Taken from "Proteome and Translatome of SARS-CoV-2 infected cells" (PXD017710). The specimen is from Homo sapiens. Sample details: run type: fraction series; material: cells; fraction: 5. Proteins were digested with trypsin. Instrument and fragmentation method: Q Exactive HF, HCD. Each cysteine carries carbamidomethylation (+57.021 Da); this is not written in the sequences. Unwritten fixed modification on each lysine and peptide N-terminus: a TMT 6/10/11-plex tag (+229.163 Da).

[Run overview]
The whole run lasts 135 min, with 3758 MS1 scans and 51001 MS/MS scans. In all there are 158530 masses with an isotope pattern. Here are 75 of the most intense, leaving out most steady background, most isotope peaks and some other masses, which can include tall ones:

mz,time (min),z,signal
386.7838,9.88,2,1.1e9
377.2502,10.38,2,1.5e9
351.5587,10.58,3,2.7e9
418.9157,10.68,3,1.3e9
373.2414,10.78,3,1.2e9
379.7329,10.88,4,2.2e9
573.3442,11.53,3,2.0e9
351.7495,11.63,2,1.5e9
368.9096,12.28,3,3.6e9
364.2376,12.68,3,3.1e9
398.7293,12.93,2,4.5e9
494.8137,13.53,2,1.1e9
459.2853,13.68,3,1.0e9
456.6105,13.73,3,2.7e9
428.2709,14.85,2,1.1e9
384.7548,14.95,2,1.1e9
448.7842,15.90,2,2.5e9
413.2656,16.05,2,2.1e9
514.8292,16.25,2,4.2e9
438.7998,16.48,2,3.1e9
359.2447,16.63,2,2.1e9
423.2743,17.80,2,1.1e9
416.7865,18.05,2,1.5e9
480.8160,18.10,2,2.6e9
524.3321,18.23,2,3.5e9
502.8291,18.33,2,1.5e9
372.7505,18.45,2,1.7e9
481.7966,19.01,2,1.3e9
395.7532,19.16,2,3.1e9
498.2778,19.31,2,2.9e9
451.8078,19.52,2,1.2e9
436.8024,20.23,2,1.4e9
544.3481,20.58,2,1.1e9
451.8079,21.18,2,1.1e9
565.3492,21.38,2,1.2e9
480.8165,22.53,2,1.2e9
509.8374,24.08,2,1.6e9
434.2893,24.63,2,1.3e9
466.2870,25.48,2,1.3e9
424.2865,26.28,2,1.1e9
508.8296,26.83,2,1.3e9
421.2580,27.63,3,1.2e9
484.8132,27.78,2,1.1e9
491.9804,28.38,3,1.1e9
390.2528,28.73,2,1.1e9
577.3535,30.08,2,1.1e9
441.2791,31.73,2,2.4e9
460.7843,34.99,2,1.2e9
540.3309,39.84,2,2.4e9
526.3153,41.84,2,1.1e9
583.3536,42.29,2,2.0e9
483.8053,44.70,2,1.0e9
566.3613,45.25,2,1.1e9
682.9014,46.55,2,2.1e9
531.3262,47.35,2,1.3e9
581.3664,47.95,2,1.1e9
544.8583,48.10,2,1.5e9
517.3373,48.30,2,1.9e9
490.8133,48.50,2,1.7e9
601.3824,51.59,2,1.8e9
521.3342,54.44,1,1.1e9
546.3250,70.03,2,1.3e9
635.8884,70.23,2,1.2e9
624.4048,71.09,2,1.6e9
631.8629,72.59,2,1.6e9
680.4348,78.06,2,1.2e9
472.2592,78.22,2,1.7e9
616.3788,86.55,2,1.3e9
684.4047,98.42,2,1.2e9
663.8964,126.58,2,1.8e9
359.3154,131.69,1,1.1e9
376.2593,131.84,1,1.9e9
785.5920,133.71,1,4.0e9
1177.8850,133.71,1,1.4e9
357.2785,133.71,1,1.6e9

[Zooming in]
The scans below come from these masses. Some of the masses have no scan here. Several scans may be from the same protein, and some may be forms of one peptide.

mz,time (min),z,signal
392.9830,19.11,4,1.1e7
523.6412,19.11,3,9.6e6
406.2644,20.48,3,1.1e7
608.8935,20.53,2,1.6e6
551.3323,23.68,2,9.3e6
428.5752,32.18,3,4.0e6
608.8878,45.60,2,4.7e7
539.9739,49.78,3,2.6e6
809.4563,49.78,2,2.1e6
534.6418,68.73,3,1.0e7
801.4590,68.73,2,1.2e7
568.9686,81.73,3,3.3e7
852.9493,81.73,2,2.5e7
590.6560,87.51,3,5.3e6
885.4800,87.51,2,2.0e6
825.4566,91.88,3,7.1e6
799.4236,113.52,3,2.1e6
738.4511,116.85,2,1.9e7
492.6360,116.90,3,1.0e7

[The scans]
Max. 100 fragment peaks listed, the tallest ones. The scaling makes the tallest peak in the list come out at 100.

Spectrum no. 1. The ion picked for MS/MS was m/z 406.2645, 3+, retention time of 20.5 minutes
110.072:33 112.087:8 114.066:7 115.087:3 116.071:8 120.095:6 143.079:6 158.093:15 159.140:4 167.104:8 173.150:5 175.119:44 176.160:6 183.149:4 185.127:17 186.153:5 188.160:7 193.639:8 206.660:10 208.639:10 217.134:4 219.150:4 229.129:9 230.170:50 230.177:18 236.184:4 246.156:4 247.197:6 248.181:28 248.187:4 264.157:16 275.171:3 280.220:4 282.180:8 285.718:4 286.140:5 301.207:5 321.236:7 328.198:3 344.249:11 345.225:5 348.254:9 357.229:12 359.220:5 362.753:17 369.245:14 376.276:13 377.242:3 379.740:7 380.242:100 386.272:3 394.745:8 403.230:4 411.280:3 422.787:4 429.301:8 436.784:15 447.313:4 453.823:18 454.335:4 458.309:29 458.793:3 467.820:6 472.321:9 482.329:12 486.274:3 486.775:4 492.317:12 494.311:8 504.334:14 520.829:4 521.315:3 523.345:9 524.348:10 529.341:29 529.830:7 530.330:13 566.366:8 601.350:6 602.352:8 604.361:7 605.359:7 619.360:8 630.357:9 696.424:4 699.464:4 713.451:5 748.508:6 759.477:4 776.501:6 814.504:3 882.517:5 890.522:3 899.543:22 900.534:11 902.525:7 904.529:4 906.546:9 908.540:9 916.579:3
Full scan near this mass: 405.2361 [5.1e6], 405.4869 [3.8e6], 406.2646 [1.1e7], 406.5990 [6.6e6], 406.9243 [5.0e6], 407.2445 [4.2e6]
Putative peptide: KGDIVAR, 0.85; GKDLVAR, 0.10
From: Serine/threonine-protein kinase N2 (PKN2, Q16513) (or a close relative)
Labelled peaks, taking the likeliest candidate:
- y1 +R, 175.12
- y2 +A, 246.16
- y3 +V, 345.23
- y4 +I, 458.31
- y6 +GD, 630.36
- b3 +KGD, 759.48
- b3 2+, 380.24
- b4 2+ +I, 436.78
- y1-NH3, 158.09
- y2-NH3, 229.13
- y3-NH3, 328.20
- GDI internal, 286.14
- R-NH3 immonium, 112.09
- tag ion, 230.17

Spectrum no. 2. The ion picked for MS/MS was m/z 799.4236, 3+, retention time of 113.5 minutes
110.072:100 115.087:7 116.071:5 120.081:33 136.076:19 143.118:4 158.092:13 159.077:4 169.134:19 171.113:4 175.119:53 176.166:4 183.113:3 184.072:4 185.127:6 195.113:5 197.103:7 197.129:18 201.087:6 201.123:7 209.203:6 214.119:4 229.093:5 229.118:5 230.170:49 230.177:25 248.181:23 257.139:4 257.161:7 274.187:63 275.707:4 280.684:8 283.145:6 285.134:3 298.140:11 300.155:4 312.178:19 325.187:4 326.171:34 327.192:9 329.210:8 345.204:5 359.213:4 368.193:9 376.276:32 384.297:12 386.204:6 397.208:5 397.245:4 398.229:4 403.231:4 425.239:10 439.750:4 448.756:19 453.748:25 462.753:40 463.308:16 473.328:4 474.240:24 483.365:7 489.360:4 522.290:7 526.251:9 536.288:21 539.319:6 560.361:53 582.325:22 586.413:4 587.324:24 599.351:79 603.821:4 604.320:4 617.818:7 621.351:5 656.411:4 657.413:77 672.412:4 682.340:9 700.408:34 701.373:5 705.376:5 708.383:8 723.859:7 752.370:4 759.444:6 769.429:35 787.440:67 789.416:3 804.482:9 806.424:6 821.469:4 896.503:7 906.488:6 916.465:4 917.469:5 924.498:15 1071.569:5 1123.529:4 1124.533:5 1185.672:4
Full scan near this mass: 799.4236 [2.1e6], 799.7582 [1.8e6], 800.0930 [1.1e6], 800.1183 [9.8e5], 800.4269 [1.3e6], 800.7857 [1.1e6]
Putative peptide: EDLLSHFYETGAFPPSK, 0.99
From: Acyl-CoA:lysophosphatidylglycerol acyltransferase 1 (LPGAT1, Q92604)
Labelled peaks:
- y1 +K, 376.28
- y2 +S, 463.31
- y3 +P, 560.36
- y3 2+, 280.68
- y4 +P, 657.41
- y4 2+, 329.21
- y5 +F, 804.48
- b1 +E, 359.21
- b2 +D, 474.24
- b3 +L, 587.32
- b4 +L, 700.41
- b5 +S, 787.44
- b6 +H, 924.50
- b6 2+, 462.75
- b7 +F, 1071.57
- b7 2+, 536.29
- b8 2+ +Y, 617.82
- b9 2+ +E, 682.34
- b5-H2O, 769.43
- b6-H2O, 906.49
- b6-H2O 2+, 453.75
- b10-H2O 2+, 723.86
- b11-H2O 2+, 752.37
- a4, 672.41
- a5, 759.44
- a6, 896.50
- TG internal, 159.08
- LS-H2O internal, 183.11
- PP internal, 195.11
- LS internal, 201.12
- DL internal, 229.12
- HF-CO internal, 257.14
- HF internal, 285.13
- H immonium, 110.07
- F immonium, 120.08
- Y immonium, 136.08
- tag ion, 230.17

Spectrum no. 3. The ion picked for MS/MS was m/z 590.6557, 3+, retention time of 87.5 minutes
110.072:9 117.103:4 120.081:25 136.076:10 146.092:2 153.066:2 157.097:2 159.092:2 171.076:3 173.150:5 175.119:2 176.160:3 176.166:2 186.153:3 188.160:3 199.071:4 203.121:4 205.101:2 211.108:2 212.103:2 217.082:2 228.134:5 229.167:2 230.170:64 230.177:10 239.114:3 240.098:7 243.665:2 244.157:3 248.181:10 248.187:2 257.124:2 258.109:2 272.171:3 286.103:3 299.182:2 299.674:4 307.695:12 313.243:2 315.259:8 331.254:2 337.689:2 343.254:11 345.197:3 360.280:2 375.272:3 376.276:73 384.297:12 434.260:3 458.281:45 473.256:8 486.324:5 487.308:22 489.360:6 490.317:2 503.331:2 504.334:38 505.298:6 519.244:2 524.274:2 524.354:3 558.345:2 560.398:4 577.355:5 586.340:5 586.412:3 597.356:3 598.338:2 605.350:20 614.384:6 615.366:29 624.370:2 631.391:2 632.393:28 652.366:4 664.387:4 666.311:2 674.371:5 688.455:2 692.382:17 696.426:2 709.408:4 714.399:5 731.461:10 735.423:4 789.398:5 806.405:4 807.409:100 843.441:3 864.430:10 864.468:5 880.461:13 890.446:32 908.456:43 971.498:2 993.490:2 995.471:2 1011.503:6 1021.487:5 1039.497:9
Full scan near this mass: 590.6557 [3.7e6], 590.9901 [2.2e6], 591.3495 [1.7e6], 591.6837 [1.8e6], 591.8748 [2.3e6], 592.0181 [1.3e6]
Putative peptide: LDFSDTMVQQK, 0.99
From: Serine/threonine-protein kinase N2 (PKN2, Q16513)
Labelled peaks:
- y1 +K, 376.28
- y2 +Q, 504.33
- y3 +Q, 632.39
- y4 +V, 731.46
- b1 +L, 343.25
- b2 +D, 458.28
- b3 +F, 605.35
- b4 +S, 692.38
- b5 +D, 807.41
- b6 +T, 908.46
- b7 +M, 1039.50
- y2-H2O, 486.32
- y2-NH3, 487.31
- y2-NH3 2+, 244.16
- y3-H2O, 614.38
- y3-NH3, 615.37
- b4-H2O, 674.37
- b5-H2O, 789.40
- b6-H2O, 890.45
- b7-H2O, 1021.49
- a1, 315.26
- a3, 577.36
- a4, 664.39
- a6, 880.46
- a7, 1011.50
- DT-H2O internal, 199.07
- DT internal, 217.08
- VQ internal, 228.13
- QQ internal, 257.12
- F immonium, 120.08
- tag ion, 230.17
Likely interfering peptide: DQLQEQLQALK, charge 3, m/z 591.35; its peaks: b2 473.26, y2 489.36, y3 560.40, b3 586.34, y4 688.46, b4 714.40, b5 843.44, b6 971.50

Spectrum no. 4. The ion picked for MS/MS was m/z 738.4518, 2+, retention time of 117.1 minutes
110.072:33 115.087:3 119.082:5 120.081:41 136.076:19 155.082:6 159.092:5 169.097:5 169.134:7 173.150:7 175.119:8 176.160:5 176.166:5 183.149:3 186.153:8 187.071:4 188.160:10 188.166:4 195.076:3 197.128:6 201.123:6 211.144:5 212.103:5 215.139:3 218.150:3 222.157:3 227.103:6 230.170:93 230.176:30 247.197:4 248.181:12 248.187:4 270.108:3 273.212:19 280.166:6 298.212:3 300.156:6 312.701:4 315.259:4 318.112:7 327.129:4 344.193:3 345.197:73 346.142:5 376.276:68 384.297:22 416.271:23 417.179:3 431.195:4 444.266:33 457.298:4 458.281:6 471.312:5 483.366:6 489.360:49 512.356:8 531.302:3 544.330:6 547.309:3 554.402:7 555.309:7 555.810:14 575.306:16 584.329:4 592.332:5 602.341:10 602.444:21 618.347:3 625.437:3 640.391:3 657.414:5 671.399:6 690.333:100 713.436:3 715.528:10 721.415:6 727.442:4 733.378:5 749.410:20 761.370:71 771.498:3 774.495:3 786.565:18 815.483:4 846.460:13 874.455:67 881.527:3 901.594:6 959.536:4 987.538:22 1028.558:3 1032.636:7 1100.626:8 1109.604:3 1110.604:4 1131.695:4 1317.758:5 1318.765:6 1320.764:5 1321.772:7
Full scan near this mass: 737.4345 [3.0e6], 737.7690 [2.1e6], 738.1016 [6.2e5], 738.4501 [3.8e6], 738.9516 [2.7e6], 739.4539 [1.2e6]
Putative peptide: DVMDALILK, 0.99
From: Leucine-rich repeat-containing protein 47 (LRRC47, Q8N1G4)
Labelled peaks:
- y1 +K, 376.28
- y2 +L, 489.36
- y3 +I, 602.44
- y4 +L, 715.53
- y5 +A, 786.57
- y6 +D, 901.59
- y7 +M, 1032.64
- y8 +V, 1131.70
- b1 +D, 345.20
- b2 +V, 444.27
- b3 +M, 575.31
- b4 +D, 690.33
- b5 +A, 761.37
- b6 +L, 874.46
- b7 +I, 987.54
- b8 +L, 1100.63
- a2, 416.27
- a3, 547.31
- a5, 733.38
- a6, 846.46
- DA internal, 187.07
- ALI internal, 298.21
- DAL internal, 300.16
- MDA internal, 318.11
- VMD internal, 346.14
- VMDA internal, 417.18
- MDAL internal, 431.20
- tag ion, 230.17

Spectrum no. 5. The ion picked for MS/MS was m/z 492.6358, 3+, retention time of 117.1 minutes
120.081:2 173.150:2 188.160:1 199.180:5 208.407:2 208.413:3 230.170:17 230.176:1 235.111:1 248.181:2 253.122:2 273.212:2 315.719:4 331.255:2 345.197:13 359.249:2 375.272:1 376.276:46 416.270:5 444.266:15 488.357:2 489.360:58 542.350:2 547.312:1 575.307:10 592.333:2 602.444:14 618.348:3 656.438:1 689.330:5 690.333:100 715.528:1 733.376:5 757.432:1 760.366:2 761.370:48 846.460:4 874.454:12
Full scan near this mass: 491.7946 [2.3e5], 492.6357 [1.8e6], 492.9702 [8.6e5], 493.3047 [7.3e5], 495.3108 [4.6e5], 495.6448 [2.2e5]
Same neutral mass as scan 4, at another charge and at about the same time. The peaks in common include scan 4's b3, b4, b5, b6, y1, y2, y3 and y4.
Putative peptide: DVMDALILK, 0.99
From: Leucine-rich repeat-containing protein 47 (LRRC47, Q8N1G4)
Labelled peaks:
- y1 +K, 376.28
- y2 +L, 489.36
- y3 +I, 602.44
- y4 +L, 715.53
- b1 +D, 345.20
- b2 +V, 444.27
- b3 +M, 575.31
- b4 +D, 690.33
- b5 +A, 761.37
- b6 +L, 874.45
- y1-NH3, 359.25
- a2, 416.27
- a3, 547.31
- a5, 733.38
- a6, 846.46
- tag ion, 230.17

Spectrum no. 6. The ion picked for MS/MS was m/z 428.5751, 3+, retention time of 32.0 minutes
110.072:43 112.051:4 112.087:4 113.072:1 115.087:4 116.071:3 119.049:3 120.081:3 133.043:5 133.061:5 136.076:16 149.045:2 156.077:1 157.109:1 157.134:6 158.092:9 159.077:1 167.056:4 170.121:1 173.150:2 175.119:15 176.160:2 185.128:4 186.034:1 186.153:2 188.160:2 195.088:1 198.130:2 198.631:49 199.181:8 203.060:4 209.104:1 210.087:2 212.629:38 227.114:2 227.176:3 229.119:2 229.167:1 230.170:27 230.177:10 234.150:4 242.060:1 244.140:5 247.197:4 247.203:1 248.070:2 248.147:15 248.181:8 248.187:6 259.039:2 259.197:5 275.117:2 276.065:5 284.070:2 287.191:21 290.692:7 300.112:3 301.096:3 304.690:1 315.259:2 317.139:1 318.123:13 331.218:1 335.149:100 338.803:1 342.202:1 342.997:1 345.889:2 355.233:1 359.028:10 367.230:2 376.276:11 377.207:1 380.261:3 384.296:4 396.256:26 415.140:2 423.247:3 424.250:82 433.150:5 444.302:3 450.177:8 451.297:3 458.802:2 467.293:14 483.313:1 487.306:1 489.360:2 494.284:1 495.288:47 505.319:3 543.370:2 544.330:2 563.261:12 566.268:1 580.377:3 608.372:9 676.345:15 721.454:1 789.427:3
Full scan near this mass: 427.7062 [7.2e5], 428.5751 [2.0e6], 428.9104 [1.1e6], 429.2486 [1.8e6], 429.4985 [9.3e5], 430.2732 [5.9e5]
Putative peptide: GHALLIDCR, 0.99
From: Galactokinase (GALK1, P51570)
Labelled peaks:
- y1 +R, 175.12
- y2 +C, 335.15
- y3 +D, 450.18
- y4 +I, 563.26
- y5 +L, 676.35
- y6 +L, 789.43
- b1 +G, 287.19
- b2 +H, 424.25
- b2 2+, 212.63
- b3 +A, 495.29
- b3 2+, 248.15
- b4 +L, 608.37
- b4 2+, 304.69
- b5 +L, 721.45
- y1-H2O, 157.11
- y1-NH3, 158.09
- y2-H2O, 317.14
- y2-NH3, 318.12
- y3-NH3, 433.15
- a1, 259.20
- a2, 396.26
- a3, 467.29
- a4, 580.38
- AL-CO internal, 157.13
- AL internal, 185.13
- LL-CO internal, 199.18
- HA internal, 209.10
- LL internal, 227.18
- ID internal, 229.12
- DC-CO internal, 248.07
- DC internal, 276.07
- LID internal, 342.20
- H immonium, 110.07
- R-NH3 immonium, 112.09
- C(cam) immonium, 133.04
- tag ion, 230.17

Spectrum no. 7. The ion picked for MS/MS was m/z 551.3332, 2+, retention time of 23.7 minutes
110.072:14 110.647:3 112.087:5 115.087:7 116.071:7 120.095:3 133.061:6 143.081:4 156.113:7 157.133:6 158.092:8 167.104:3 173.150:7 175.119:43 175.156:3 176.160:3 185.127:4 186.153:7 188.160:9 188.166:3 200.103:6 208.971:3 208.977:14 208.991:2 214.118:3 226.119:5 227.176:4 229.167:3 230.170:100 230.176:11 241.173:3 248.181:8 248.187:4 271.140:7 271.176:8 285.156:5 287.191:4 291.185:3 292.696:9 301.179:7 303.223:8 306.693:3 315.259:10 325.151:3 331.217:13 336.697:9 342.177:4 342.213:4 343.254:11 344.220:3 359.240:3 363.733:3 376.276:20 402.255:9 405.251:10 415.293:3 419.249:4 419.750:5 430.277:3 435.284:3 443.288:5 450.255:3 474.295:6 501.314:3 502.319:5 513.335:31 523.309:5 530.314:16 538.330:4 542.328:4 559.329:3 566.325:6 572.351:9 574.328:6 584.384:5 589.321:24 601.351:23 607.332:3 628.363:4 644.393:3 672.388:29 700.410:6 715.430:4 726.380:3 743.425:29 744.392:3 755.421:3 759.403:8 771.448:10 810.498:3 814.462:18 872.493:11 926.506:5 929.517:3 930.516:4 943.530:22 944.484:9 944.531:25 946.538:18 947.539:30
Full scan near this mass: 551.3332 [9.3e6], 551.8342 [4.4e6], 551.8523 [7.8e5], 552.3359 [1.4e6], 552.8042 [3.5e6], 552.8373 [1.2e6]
Putative peptide: TAQAAAALR, 0.99
From: Galactokinase (GALK1, P51570)
Labelled peaks:
- y1 +R, 175.12
- y3 +AL, 359.24
- y4 +A, 430.28
- y5 +A, 501.31
- y6 +A, 572.35
- y7 +Q, 700.41
- y8 +A, 771.45
- b1 +T, 331.22
- b2 +A, 402.26
- b3 +Q, 530.31
- b4 +A, 601.35
- b5 +A, 672.39
- b6 +A, 743.43
- b7 +A, 814.46
- y1-NH3, 158.09
- y2-NH3, 271.18
- y3-NH3, 342.21
- a1, 303.22
- a3, 502.32
- a5, 644.39
- a6, 715.43
- prec-H2O 2+, 542.33
- AAA internal, 214.12
- AQA internal, 271.14
- AAAA internal, 285.16
- AQAA internal, 342.18
- R-NH3 immonium, 112.09
- tag ion, 230.17

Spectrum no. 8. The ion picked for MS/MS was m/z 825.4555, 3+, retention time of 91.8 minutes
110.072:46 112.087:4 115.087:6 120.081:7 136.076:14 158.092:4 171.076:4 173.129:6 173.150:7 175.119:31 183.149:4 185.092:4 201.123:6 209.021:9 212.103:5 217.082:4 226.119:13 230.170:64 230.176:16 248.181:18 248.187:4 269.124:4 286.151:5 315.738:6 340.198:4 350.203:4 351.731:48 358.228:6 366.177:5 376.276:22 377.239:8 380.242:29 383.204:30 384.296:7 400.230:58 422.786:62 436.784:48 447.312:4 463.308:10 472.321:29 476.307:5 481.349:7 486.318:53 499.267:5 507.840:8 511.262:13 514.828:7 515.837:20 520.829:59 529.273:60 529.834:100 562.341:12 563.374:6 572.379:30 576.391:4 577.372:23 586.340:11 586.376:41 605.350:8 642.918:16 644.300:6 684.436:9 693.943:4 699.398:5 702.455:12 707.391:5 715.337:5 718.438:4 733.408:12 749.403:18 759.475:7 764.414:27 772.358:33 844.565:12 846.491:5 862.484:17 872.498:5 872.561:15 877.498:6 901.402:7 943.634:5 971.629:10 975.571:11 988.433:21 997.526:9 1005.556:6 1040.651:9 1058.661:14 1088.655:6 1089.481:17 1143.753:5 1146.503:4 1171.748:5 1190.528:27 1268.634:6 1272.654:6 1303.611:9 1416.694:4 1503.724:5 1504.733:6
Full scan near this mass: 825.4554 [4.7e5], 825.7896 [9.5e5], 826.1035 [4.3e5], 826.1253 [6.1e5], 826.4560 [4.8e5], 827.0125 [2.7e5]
Putative peptide: KDGLVSLLTTSEGADEPQR, 0.99
From: Galactokinase (GALK1, P51570)
Labelled peaks:
- y1 +R, 175.12
- y3 +PQ, 400.23
- y4 +E, 529.27
- y5 +D, 644.30
- y6 +A, 715.34
- y7 +G, 772.36
- y8 +E, 901.40
- y9 +S, 988.43
- y10 +T, 1089.48
- y11 +T, 1190.53
- y12 +L, 1303.61
- y13 +L, 1416.69
- y14 +S, 1503.72
- b2 +KD, 702.46
- b2 2+, 351.73
- b3 +G, 759.48
- b3 2+, 380.24
- b4 +L, 872.56
- b4 2+, 436.78
- b5 +V, 971.63
- b5 2+, 486.32
- b6 +S, 1058.66
- b6 2+, 529.83
- b7 +L, 1171.75
- b7 2+, 586.38
- b8 2+ +L, 642.92
- y1-NH3, 158.09
- y2-NH3, 286.15
- y3-NH3, 383.20
- y4-H2O, 511.26
- b6-H2O, 1040.65
- b6-H2O 2+, 520.83
- b7-H2O 2+, 577.37
- a4, 844.57
- a5, 943.63
- a7, 1143.75
- SL-CO internal, 173.13
- SL internal, 201.12
- SE internal, 217.08
- PQ internal, 226.12
- R-NH3 immonium, 112.09
- tag ion, 230.17
- y14 13C, 1504.73
Likely interfering peptide: QVEYLLIHGTADDNVHFQQSAQISK, charge 4, m/z 825.69; its peaks: y1 376.28, y2 463.31, y3 576.39, b3 586.34, b4 749.40, b5 862.48, b6 975.57, b7 1088.66

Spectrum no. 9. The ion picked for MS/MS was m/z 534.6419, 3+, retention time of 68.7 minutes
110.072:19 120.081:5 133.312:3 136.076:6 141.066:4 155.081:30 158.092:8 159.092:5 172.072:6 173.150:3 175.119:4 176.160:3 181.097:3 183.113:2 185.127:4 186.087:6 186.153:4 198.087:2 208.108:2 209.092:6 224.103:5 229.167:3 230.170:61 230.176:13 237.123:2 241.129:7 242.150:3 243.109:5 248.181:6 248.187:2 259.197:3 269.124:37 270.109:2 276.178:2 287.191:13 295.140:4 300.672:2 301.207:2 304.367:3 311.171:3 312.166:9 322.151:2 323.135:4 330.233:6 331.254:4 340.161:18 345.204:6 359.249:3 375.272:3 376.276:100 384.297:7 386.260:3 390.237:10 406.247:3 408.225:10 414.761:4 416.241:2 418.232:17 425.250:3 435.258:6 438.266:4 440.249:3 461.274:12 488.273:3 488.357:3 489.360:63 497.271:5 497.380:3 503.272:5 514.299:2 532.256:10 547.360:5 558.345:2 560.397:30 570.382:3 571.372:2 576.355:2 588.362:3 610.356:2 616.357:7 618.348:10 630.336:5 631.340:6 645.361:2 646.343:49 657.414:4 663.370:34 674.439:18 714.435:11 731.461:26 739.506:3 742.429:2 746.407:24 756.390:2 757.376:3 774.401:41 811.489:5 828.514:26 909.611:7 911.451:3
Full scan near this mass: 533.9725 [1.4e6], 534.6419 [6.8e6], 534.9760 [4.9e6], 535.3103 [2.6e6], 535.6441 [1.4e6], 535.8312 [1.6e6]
Putative peptide: GMDLQPGNALK, 0.99
From: Leucine-rich repeat-containing protein 47 (LRRC47, Q8N1G4)
Labelled peaks:
- y1 +K, 376.28
- y2 +L, 489.36
- y3 +A, 560.40
- y4 +N, 674.44
- y5 +G, 731.46
- y6 +P, 828.51
- y6 2+, 414.76
- b1 +G, 287.19
- b2 +M, 418.23
- b4 +DL, 646.34
- b5 +Q, 774.40
- y1-NH3, 359.25
- y4-NH3, 657.41
- y5-NH3, 714.44
- y6-NH3, 811.49
- y6-NH3 2+, 406.25
- b5-H2O, 756.39
- b5-NH3, 757.38
- b7-NH3, 911.45
- a1, 259.20
- a2, 390.24
- a4, 618.35
- a5, 746.41
- PG internal, 155.08
- NA-CO internal, 158.09
- GN internal, 172.07
- AL internal, 185.13
- NA internal, 186.09
- LQ internal, 242.15
- GNA internal, 243.11
- PGN internal, 269.12
- PGNA internal, 340.16
- tag ion, 230.17

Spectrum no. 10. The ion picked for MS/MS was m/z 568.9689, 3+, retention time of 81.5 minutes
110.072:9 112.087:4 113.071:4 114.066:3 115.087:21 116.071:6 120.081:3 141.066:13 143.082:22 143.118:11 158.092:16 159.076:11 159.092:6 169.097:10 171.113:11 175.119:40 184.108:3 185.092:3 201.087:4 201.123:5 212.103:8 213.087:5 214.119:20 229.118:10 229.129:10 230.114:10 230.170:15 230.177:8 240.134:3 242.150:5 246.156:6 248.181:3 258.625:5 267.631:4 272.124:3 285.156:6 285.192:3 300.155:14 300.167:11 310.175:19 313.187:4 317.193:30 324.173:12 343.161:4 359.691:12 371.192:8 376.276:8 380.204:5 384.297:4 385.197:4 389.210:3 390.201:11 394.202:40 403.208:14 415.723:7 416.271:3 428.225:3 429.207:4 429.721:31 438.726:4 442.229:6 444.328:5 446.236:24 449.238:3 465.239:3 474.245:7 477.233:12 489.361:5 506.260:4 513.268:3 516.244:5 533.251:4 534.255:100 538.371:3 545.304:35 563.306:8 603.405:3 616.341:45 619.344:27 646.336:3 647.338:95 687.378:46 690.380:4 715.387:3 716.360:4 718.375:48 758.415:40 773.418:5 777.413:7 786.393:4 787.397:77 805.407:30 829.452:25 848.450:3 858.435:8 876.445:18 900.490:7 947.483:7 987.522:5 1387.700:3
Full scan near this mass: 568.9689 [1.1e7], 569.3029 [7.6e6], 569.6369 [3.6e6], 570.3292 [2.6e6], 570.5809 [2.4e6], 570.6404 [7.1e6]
Putative peptide: CSGIASAAAAAVEAAR, 0.99
From: Nicotinate-nucleotide pyrophosphorylase [carboxylating] (QPRT, Q15274)
Labelled peaks:
- y1 +R, 175.12
- y2 +A, 246.16
- y3 +A, 317.19
- y4 +E, 446.24
- y5 +V, 545.30
- y6 +A, 616.34
- y7 +A, 687.38
- y8 +A, 758.42
- y9 +A, 829.45
- y10 +A, 900.49
- y11 +S, 987.52
- b1 +C, 390.20
- b2 +S, 477.23
- b3 +G, 534.26
- b4 +I, 647.34
- b5 +A, 718.38
- b6 +S, 805.41
- b7 +A, 876.45
- b8 +A, 947.48
- y1-NH3, 158.09
- y2-NH3, 229.13
- y3-NH3, 300.17
- y4-H2O, 428.23
- y4-NH3, 429.21
- b3-H2O, 516.24
- b6-H2O, 787.40
- b7-H2O, 858.44
- a2, 449.24
- a3, 506.26
- a4, 619.34
- a5, 690.38
- a6, 777.41
- a7, 848.45
- AA-CO internal, 115.09
- AS-H2O internal, 141.07
- AA internal, 143.08
- GI-CO internal, 143.12
- AS internal, 159.08
- GI internal, 171.11
- EA internal, 201.09
- VE-CO internal, 201.12
- ASA-H2O internal, 212.10
- AAA internal, 214.12
- VE internal, 229.12
- ASA internal, 230.11
- GIA internal, 242.15
- EAA internal, 272.12
- AAAA internal, 285.16
- AVE internal, 300.16
- AAAV internal, 313.19
- AAVE internal, 371.19
- R-NH3 immonium, 112.09
- tag ion, 230.17

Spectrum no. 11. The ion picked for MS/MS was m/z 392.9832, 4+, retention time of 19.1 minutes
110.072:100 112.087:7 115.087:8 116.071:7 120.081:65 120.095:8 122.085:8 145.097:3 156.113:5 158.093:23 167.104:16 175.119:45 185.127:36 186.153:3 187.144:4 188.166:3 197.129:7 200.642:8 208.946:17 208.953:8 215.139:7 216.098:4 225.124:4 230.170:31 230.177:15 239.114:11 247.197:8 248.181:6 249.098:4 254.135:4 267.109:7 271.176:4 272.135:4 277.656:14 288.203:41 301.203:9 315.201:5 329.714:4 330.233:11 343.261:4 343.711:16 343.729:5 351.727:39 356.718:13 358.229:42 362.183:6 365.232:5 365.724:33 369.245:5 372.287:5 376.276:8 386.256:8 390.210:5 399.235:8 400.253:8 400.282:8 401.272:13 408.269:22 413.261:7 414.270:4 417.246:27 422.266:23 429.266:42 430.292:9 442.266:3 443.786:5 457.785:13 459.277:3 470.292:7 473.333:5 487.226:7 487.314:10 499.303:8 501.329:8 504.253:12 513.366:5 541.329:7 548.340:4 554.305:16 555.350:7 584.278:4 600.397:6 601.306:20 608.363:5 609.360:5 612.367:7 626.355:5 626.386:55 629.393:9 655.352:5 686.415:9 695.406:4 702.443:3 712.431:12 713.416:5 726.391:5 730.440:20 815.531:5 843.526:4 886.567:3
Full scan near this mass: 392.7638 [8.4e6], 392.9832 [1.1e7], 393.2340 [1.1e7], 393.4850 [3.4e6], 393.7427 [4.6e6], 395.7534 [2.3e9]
Putative peptide: RTAATLATHELR, 0.99
From: Leucine-rich repeat-containing protein 47 (LRRC47, Q8N1G4)
Labelled peaks:
- y1 +R, 175.12
- y2 +L, 288.20
- y3 +E, 417.25
- y4 +H, 554.31
- y4 2+, 277.66
- y5 +T, 655.35
- y6 +A, 726.39
- b2 +RT, 487.31
- b4 +AA, 629.39
- b4 2+, 315.20
- b5 +T, 730.44
- b5 2+, 365.72
- b6 +L, 843.53
- b6 2+, 422.27
- b7 2+ +A, 457.79
- y1-NH3, 158.09
- y2-NH3, 271.18
- y3-H2O, 399.24
- b2-NH3, 470.29
- b3-NH3, 541.33
- b4-NH3, 612.37
- b5-H2O, 712.43
- b5-NH3, 713.42
- b5-H2O 2+, 356.72
- b6-H2O 2+, 413.26
- b8-H2O 2+, 499.30
- a5, 702.44
- a6, 815.53
- H immonium, 110.07
- R-NH3 immonium, 112.09
- tag ion, 230.17

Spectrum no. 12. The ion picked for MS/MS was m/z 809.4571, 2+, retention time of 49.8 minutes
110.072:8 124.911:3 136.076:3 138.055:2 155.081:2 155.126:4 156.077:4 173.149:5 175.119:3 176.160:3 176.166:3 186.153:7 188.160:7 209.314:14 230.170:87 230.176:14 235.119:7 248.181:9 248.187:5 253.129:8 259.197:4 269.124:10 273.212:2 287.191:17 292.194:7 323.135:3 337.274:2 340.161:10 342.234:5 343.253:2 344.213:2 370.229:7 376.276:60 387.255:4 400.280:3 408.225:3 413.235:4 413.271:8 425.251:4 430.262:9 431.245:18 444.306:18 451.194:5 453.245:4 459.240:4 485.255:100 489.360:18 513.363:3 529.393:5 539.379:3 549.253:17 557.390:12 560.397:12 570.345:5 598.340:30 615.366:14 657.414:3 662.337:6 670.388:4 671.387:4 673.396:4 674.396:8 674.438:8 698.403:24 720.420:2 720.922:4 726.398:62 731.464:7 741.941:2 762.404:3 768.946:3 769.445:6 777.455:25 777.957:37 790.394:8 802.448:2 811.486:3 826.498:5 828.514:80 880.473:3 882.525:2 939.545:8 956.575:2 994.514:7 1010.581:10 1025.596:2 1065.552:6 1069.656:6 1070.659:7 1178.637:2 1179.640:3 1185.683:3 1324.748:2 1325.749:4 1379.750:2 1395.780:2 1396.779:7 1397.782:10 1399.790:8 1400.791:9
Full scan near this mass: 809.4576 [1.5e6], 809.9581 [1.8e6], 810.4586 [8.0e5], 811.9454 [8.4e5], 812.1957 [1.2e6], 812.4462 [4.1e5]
Relative to scan 9, this peptide measures about 16.00 Da heavier. The peaks in common include that scan's b1, y1, y2, y3, y4, y5 and y6. Moved by the same mass: that scan's b4 to 662.34, b5 to 790.39.
Putative peptide: GM(ox)DLQPGNALK, 0.99
From: Leucine-rich repeat-containing protein 47 (LRRC47, Q8N1G4)
Labelled peaks:
- y1 +K, 376.28
- y2 +L, 489.36
- y3 +A, 560.40
- y4 +N, 674.44
- y5 +G, 731.46
- y6 +P, 828.51
- y7 +Q, 956.58
- y8 +L, 1069.66
- b1 +G, 287.19
- b3 +M(ox)D, 549.25
- b4 +L, 662.34
- b5 +Q, 790.39
- y4-NH3, 657.41
- y6-NH3, 811.49
- y7-NH3, 939.55
- b2-CH4SO, 370.23
- b3-CH4SO, 485.26
- b4-CH4SO, 598.34
- b5-CH4SO, 726.40
- b7-CH4SO, 880.47
- b8-CH4SO, 994.51
- b9-CH4SO, 1065.55
- b10-CH4SO, 1178.64
- a1, 259.20
- a5, 762.40
- prec-CH4SO 2+, 777.46
- PGN internal, 269.12
- PGNA internal, 340.16
- PGNAL internal, 453.25
- tag ion, 230.17
- prec-CH4SO 2+ 13C, 777.96
- y8 13C, 1070.66
- b10-CH4SO 13C, 1179.64

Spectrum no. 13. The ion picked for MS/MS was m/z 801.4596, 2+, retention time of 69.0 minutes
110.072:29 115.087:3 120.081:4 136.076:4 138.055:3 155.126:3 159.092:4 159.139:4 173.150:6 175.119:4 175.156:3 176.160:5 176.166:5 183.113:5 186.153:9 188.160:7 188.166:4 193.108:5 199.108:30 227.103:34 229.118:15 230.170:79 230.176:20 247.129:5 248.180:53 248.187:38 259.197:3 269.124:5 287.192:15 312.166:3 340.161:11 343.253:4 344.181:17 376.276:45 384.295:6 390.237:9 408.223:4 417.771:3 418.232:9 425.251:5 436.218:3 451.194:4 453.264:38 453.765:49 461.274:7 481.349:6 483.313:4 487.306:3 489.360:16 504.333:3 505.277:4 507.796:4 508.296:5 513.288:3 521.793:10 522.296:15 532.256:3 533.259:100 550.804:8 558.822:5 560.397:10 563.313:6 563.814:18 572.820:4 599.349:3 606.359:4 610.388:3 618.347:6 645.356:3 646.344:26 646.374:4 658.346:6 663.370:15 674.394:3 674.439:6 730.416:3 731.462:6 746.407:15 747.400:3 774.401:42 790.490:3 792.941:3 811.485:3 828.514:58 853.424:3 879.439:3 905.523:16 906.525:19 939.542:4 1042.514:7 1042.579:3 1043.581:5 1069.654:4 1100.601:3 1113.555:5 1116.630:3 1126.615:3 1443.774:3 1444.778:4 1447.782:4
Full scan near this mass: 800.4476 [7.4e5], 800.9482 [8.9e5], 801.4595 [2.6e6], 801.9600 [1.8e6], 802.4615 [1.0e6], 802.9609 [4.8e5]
Same neutral mass as scan 9, in a different charge state and at about the same time. Recurring here: scan 9's b4, b5, y1, y2, y3, y4, y5 and y6.
Putative peptide: GMDLQPGNALK, 0.99
From: Leucine-rich repeat-containing protein 47 (LRRC47, Q8N1G4)
Labelled peaks:
- y1 +K, 376.28
- y2 +L, 489.36
- y3 +A, 560.40
- y4 +N, 674.44
- y5 +G, 731.46
- y6 +P, 828.51
- y8 +LQ, 1069.65
- b1 +G, 287.19
- b2 +M, 418.23
- b3 +D, 533.26
- b4 +L, 646.34
- b5 +Q, 774.40
- b8 +PGN, 1042.51
- b9 +A, 1113.56
- y6-NH3, 811.49
- y7-NH3, 939.54
- a1, 259.20
- a2, 390.24
- a4, 618.35
- a5, 746.41
- prec-NH3 2+, 792.94
- PGN internal, 269.12
- PGNA internal, 340.16
- tag ion, 230.17

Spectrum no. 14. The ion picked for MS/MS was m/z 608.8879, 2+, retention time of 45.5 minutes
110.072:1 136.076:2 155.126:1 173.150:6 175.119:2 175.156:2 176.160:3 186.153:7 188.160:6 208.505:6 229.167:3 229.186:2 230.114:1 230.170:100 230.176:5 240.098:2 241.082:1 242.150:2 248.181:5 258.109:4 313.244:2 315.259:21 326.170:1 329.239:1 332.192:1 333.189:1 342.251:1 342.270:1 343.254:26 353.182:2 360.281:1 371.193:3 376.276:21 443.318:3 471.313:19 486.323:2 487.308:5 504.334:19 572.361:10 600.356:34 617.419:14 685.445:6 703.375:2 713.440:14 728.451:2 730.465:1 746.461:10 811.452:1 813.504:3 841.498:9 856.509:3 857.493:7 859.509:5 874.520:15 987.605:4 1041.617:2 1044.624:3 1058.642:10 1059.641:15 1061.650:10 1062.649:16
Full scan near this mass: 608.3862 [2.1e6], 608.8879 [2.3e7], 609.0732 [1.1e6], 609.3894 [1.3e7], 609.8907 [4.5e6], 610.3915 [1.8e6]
Putative peptide: LAGLEQK, 0.55; none of these, 0.45
Labelled peaks:
- y1 +K, 376.28
- y2 +Q, 504.33
- y4 +LE, 746.46
- y6 +AG, 874.52
- b1 +L, 343.25
- b3 +AG, 471.31
- b5 +LE, 713.44
- b6 +Q, 841.50
- y2-H2O, 486.32
- y2-NH3, 487.31
- y4-H2O, 728.45
- y6-H2O, 856.51
- y6-NH3, 857.49
- a1, 315.26
- a3, 443.32
- a5, 685.45
- a6, 813.50
- AGL internal, 242.15
- LEQ-H2O internal, 353.18
- LEQ internal, 371.19
- tag ion, 230.17

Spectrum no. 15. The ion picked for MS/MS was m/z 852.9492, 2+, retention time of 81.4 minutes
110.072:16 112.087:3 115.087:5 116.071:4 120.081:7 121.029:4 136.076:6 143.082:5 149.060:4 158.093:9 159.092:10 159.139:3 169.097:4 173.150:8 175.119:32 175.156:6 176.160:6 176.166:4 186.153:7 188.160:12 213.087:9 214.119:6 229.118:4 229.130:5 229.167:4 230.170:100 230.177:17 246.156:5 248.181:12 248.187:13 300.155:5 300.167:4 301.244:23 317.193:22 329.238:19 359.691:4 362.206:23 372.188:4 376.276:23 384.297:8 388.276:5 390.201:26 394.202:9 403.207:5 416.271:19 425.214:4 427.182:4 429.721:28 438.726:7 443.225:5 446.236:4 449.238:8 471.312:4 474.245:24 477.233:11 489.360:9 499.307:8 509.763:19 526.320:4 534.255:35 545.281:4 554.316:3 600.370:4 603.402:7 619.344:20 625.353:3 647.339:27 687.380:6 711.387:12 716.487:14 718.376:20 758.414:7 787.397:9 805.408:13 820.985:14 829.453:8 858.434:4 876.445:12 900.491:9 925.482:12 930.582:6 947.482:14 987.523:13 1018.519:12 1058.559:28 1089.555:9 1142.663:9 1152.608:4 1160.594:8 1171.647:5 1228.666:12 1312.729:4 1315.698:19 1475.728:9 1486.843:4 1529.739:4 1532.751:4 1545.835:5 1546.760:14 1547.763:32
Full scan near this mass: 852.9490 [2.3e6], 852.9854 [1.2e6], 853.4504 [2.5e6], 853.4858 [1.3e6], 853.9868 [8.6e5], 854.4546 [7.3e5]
Same neutral mass as scan 10, at another charge and at about the same time. The peaks in common include that scan's y2, y3, y4, y7, y8, y9, y10 and y11.
Putative peptide: CSGIASAAAAAVEAAR, 0.99
From: Nicotinate-nucleotide pyrophosphorylase [carboxylating] (QPRT, Q15274)
Labelled peaks:
- y1 +R, 175.12
- y2 +A, 246.16
- y3 +A, 317.19
- y4 +E, 446.24
- y7 +AAV, 687.38
- y8 +A, 758.41
- y9 +A, 829.45
- y10 +A, 900.49
- y11 +S, 987.52
- y12 +A, 1058.56
- y13 +I, 1171.65
- y14 +G, 1228.67
- y15 +S, 1315.70
- b1 +C, 390.20
- b2 +S, 477.23
- b3 +G, 534.26
- b4 +I, 647.34
- b5 +A, 718.38
- b6 +S, 805.41
- b7 +A, 876.45
- b8 +A, 947.48
- b9 +A, 1018.52
- b10 +A, 1089.56
- b11 +A, 1160.59
- y1-NH3, 158.09
- y2-NH3, 229.13
- y3-NH3, 300.17
- b6-H2O, 787.40
- b7-H2O, 858.43
- a1, 362.21
- a2, 449.24
- a4, 619.34
- AAA internal, 214.12
- AVE internal, 300.16
- R-NH3 immonium, 112.09
- tag ion, 230.17

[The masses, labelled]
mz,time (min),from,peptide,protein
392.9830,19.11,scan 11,RTAATLATHELR,LRRC47
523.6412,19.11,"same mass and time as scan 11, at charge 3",RTAATLATHELR,LRRC47
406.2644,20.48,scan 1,KGDIVAR,PKN2 (or a close relative)
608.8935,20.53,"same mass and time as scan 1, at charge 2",KGDIVAR,PKN2 (or a close relative)
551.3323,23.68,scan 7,TAQAAAALR,GALK1
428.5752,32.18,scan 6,GHALLIDCR,GALK1
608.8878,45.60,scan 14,LAGLEQK (uncertain),-
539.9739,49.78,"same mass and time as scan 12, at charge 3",GM(ox)DLQPGNALK,LRRC47
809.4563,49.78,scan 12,GM(ox)DLQPGNALK,LRRC47
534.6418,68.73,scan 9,GMDLQPGNALK,LRRC47
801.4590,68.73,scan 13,GMDLQPGNALK,LRRC47
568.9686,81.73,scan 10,CSGIASAAAAAVEAAR,QPRT
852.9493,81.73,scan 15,CSGIASAAAAAVEAAR,QPRT
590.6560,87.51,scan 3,LDFSDTMVQQK,PKN2
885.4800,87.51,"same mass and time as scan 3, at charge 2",LDFSDTMVQQK,PKN2
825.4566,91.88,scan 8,KDGLVSLLTTSEGADEPQR,GALK1
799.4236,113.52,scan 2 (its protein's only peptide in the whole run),EDLLSHFYETGAFPPSK,LPGAT1 (rests on one peptide)
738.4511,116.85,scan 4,DVMDALILK,LRRC47
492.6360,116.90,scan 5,DVMDALILK,LRRC47

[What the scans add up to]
- Scans 1 and 3: 2 peptides of Serine/threonine-protein kinase N2 (PKN2, Q16513). These scans cover residues 34-44 and 690-696 of its 984 residues. 1 of the peptides could also come from a close relative.
- Scans 4, 5, 9, 11, 12 and 13: 3 peptides of Leucine-rich repeat-containing protein 47 (LRRC47, Q8N1G4). These scans cover residues 343-353, 370-381 and 494-502 of its 583 residues.
- Scans 6, 7 and 8: 3 peptides of Galactokinase (GALK1, P51570). These scans cover residues 69-87, 196-204 and 288-296 of its 392 residues.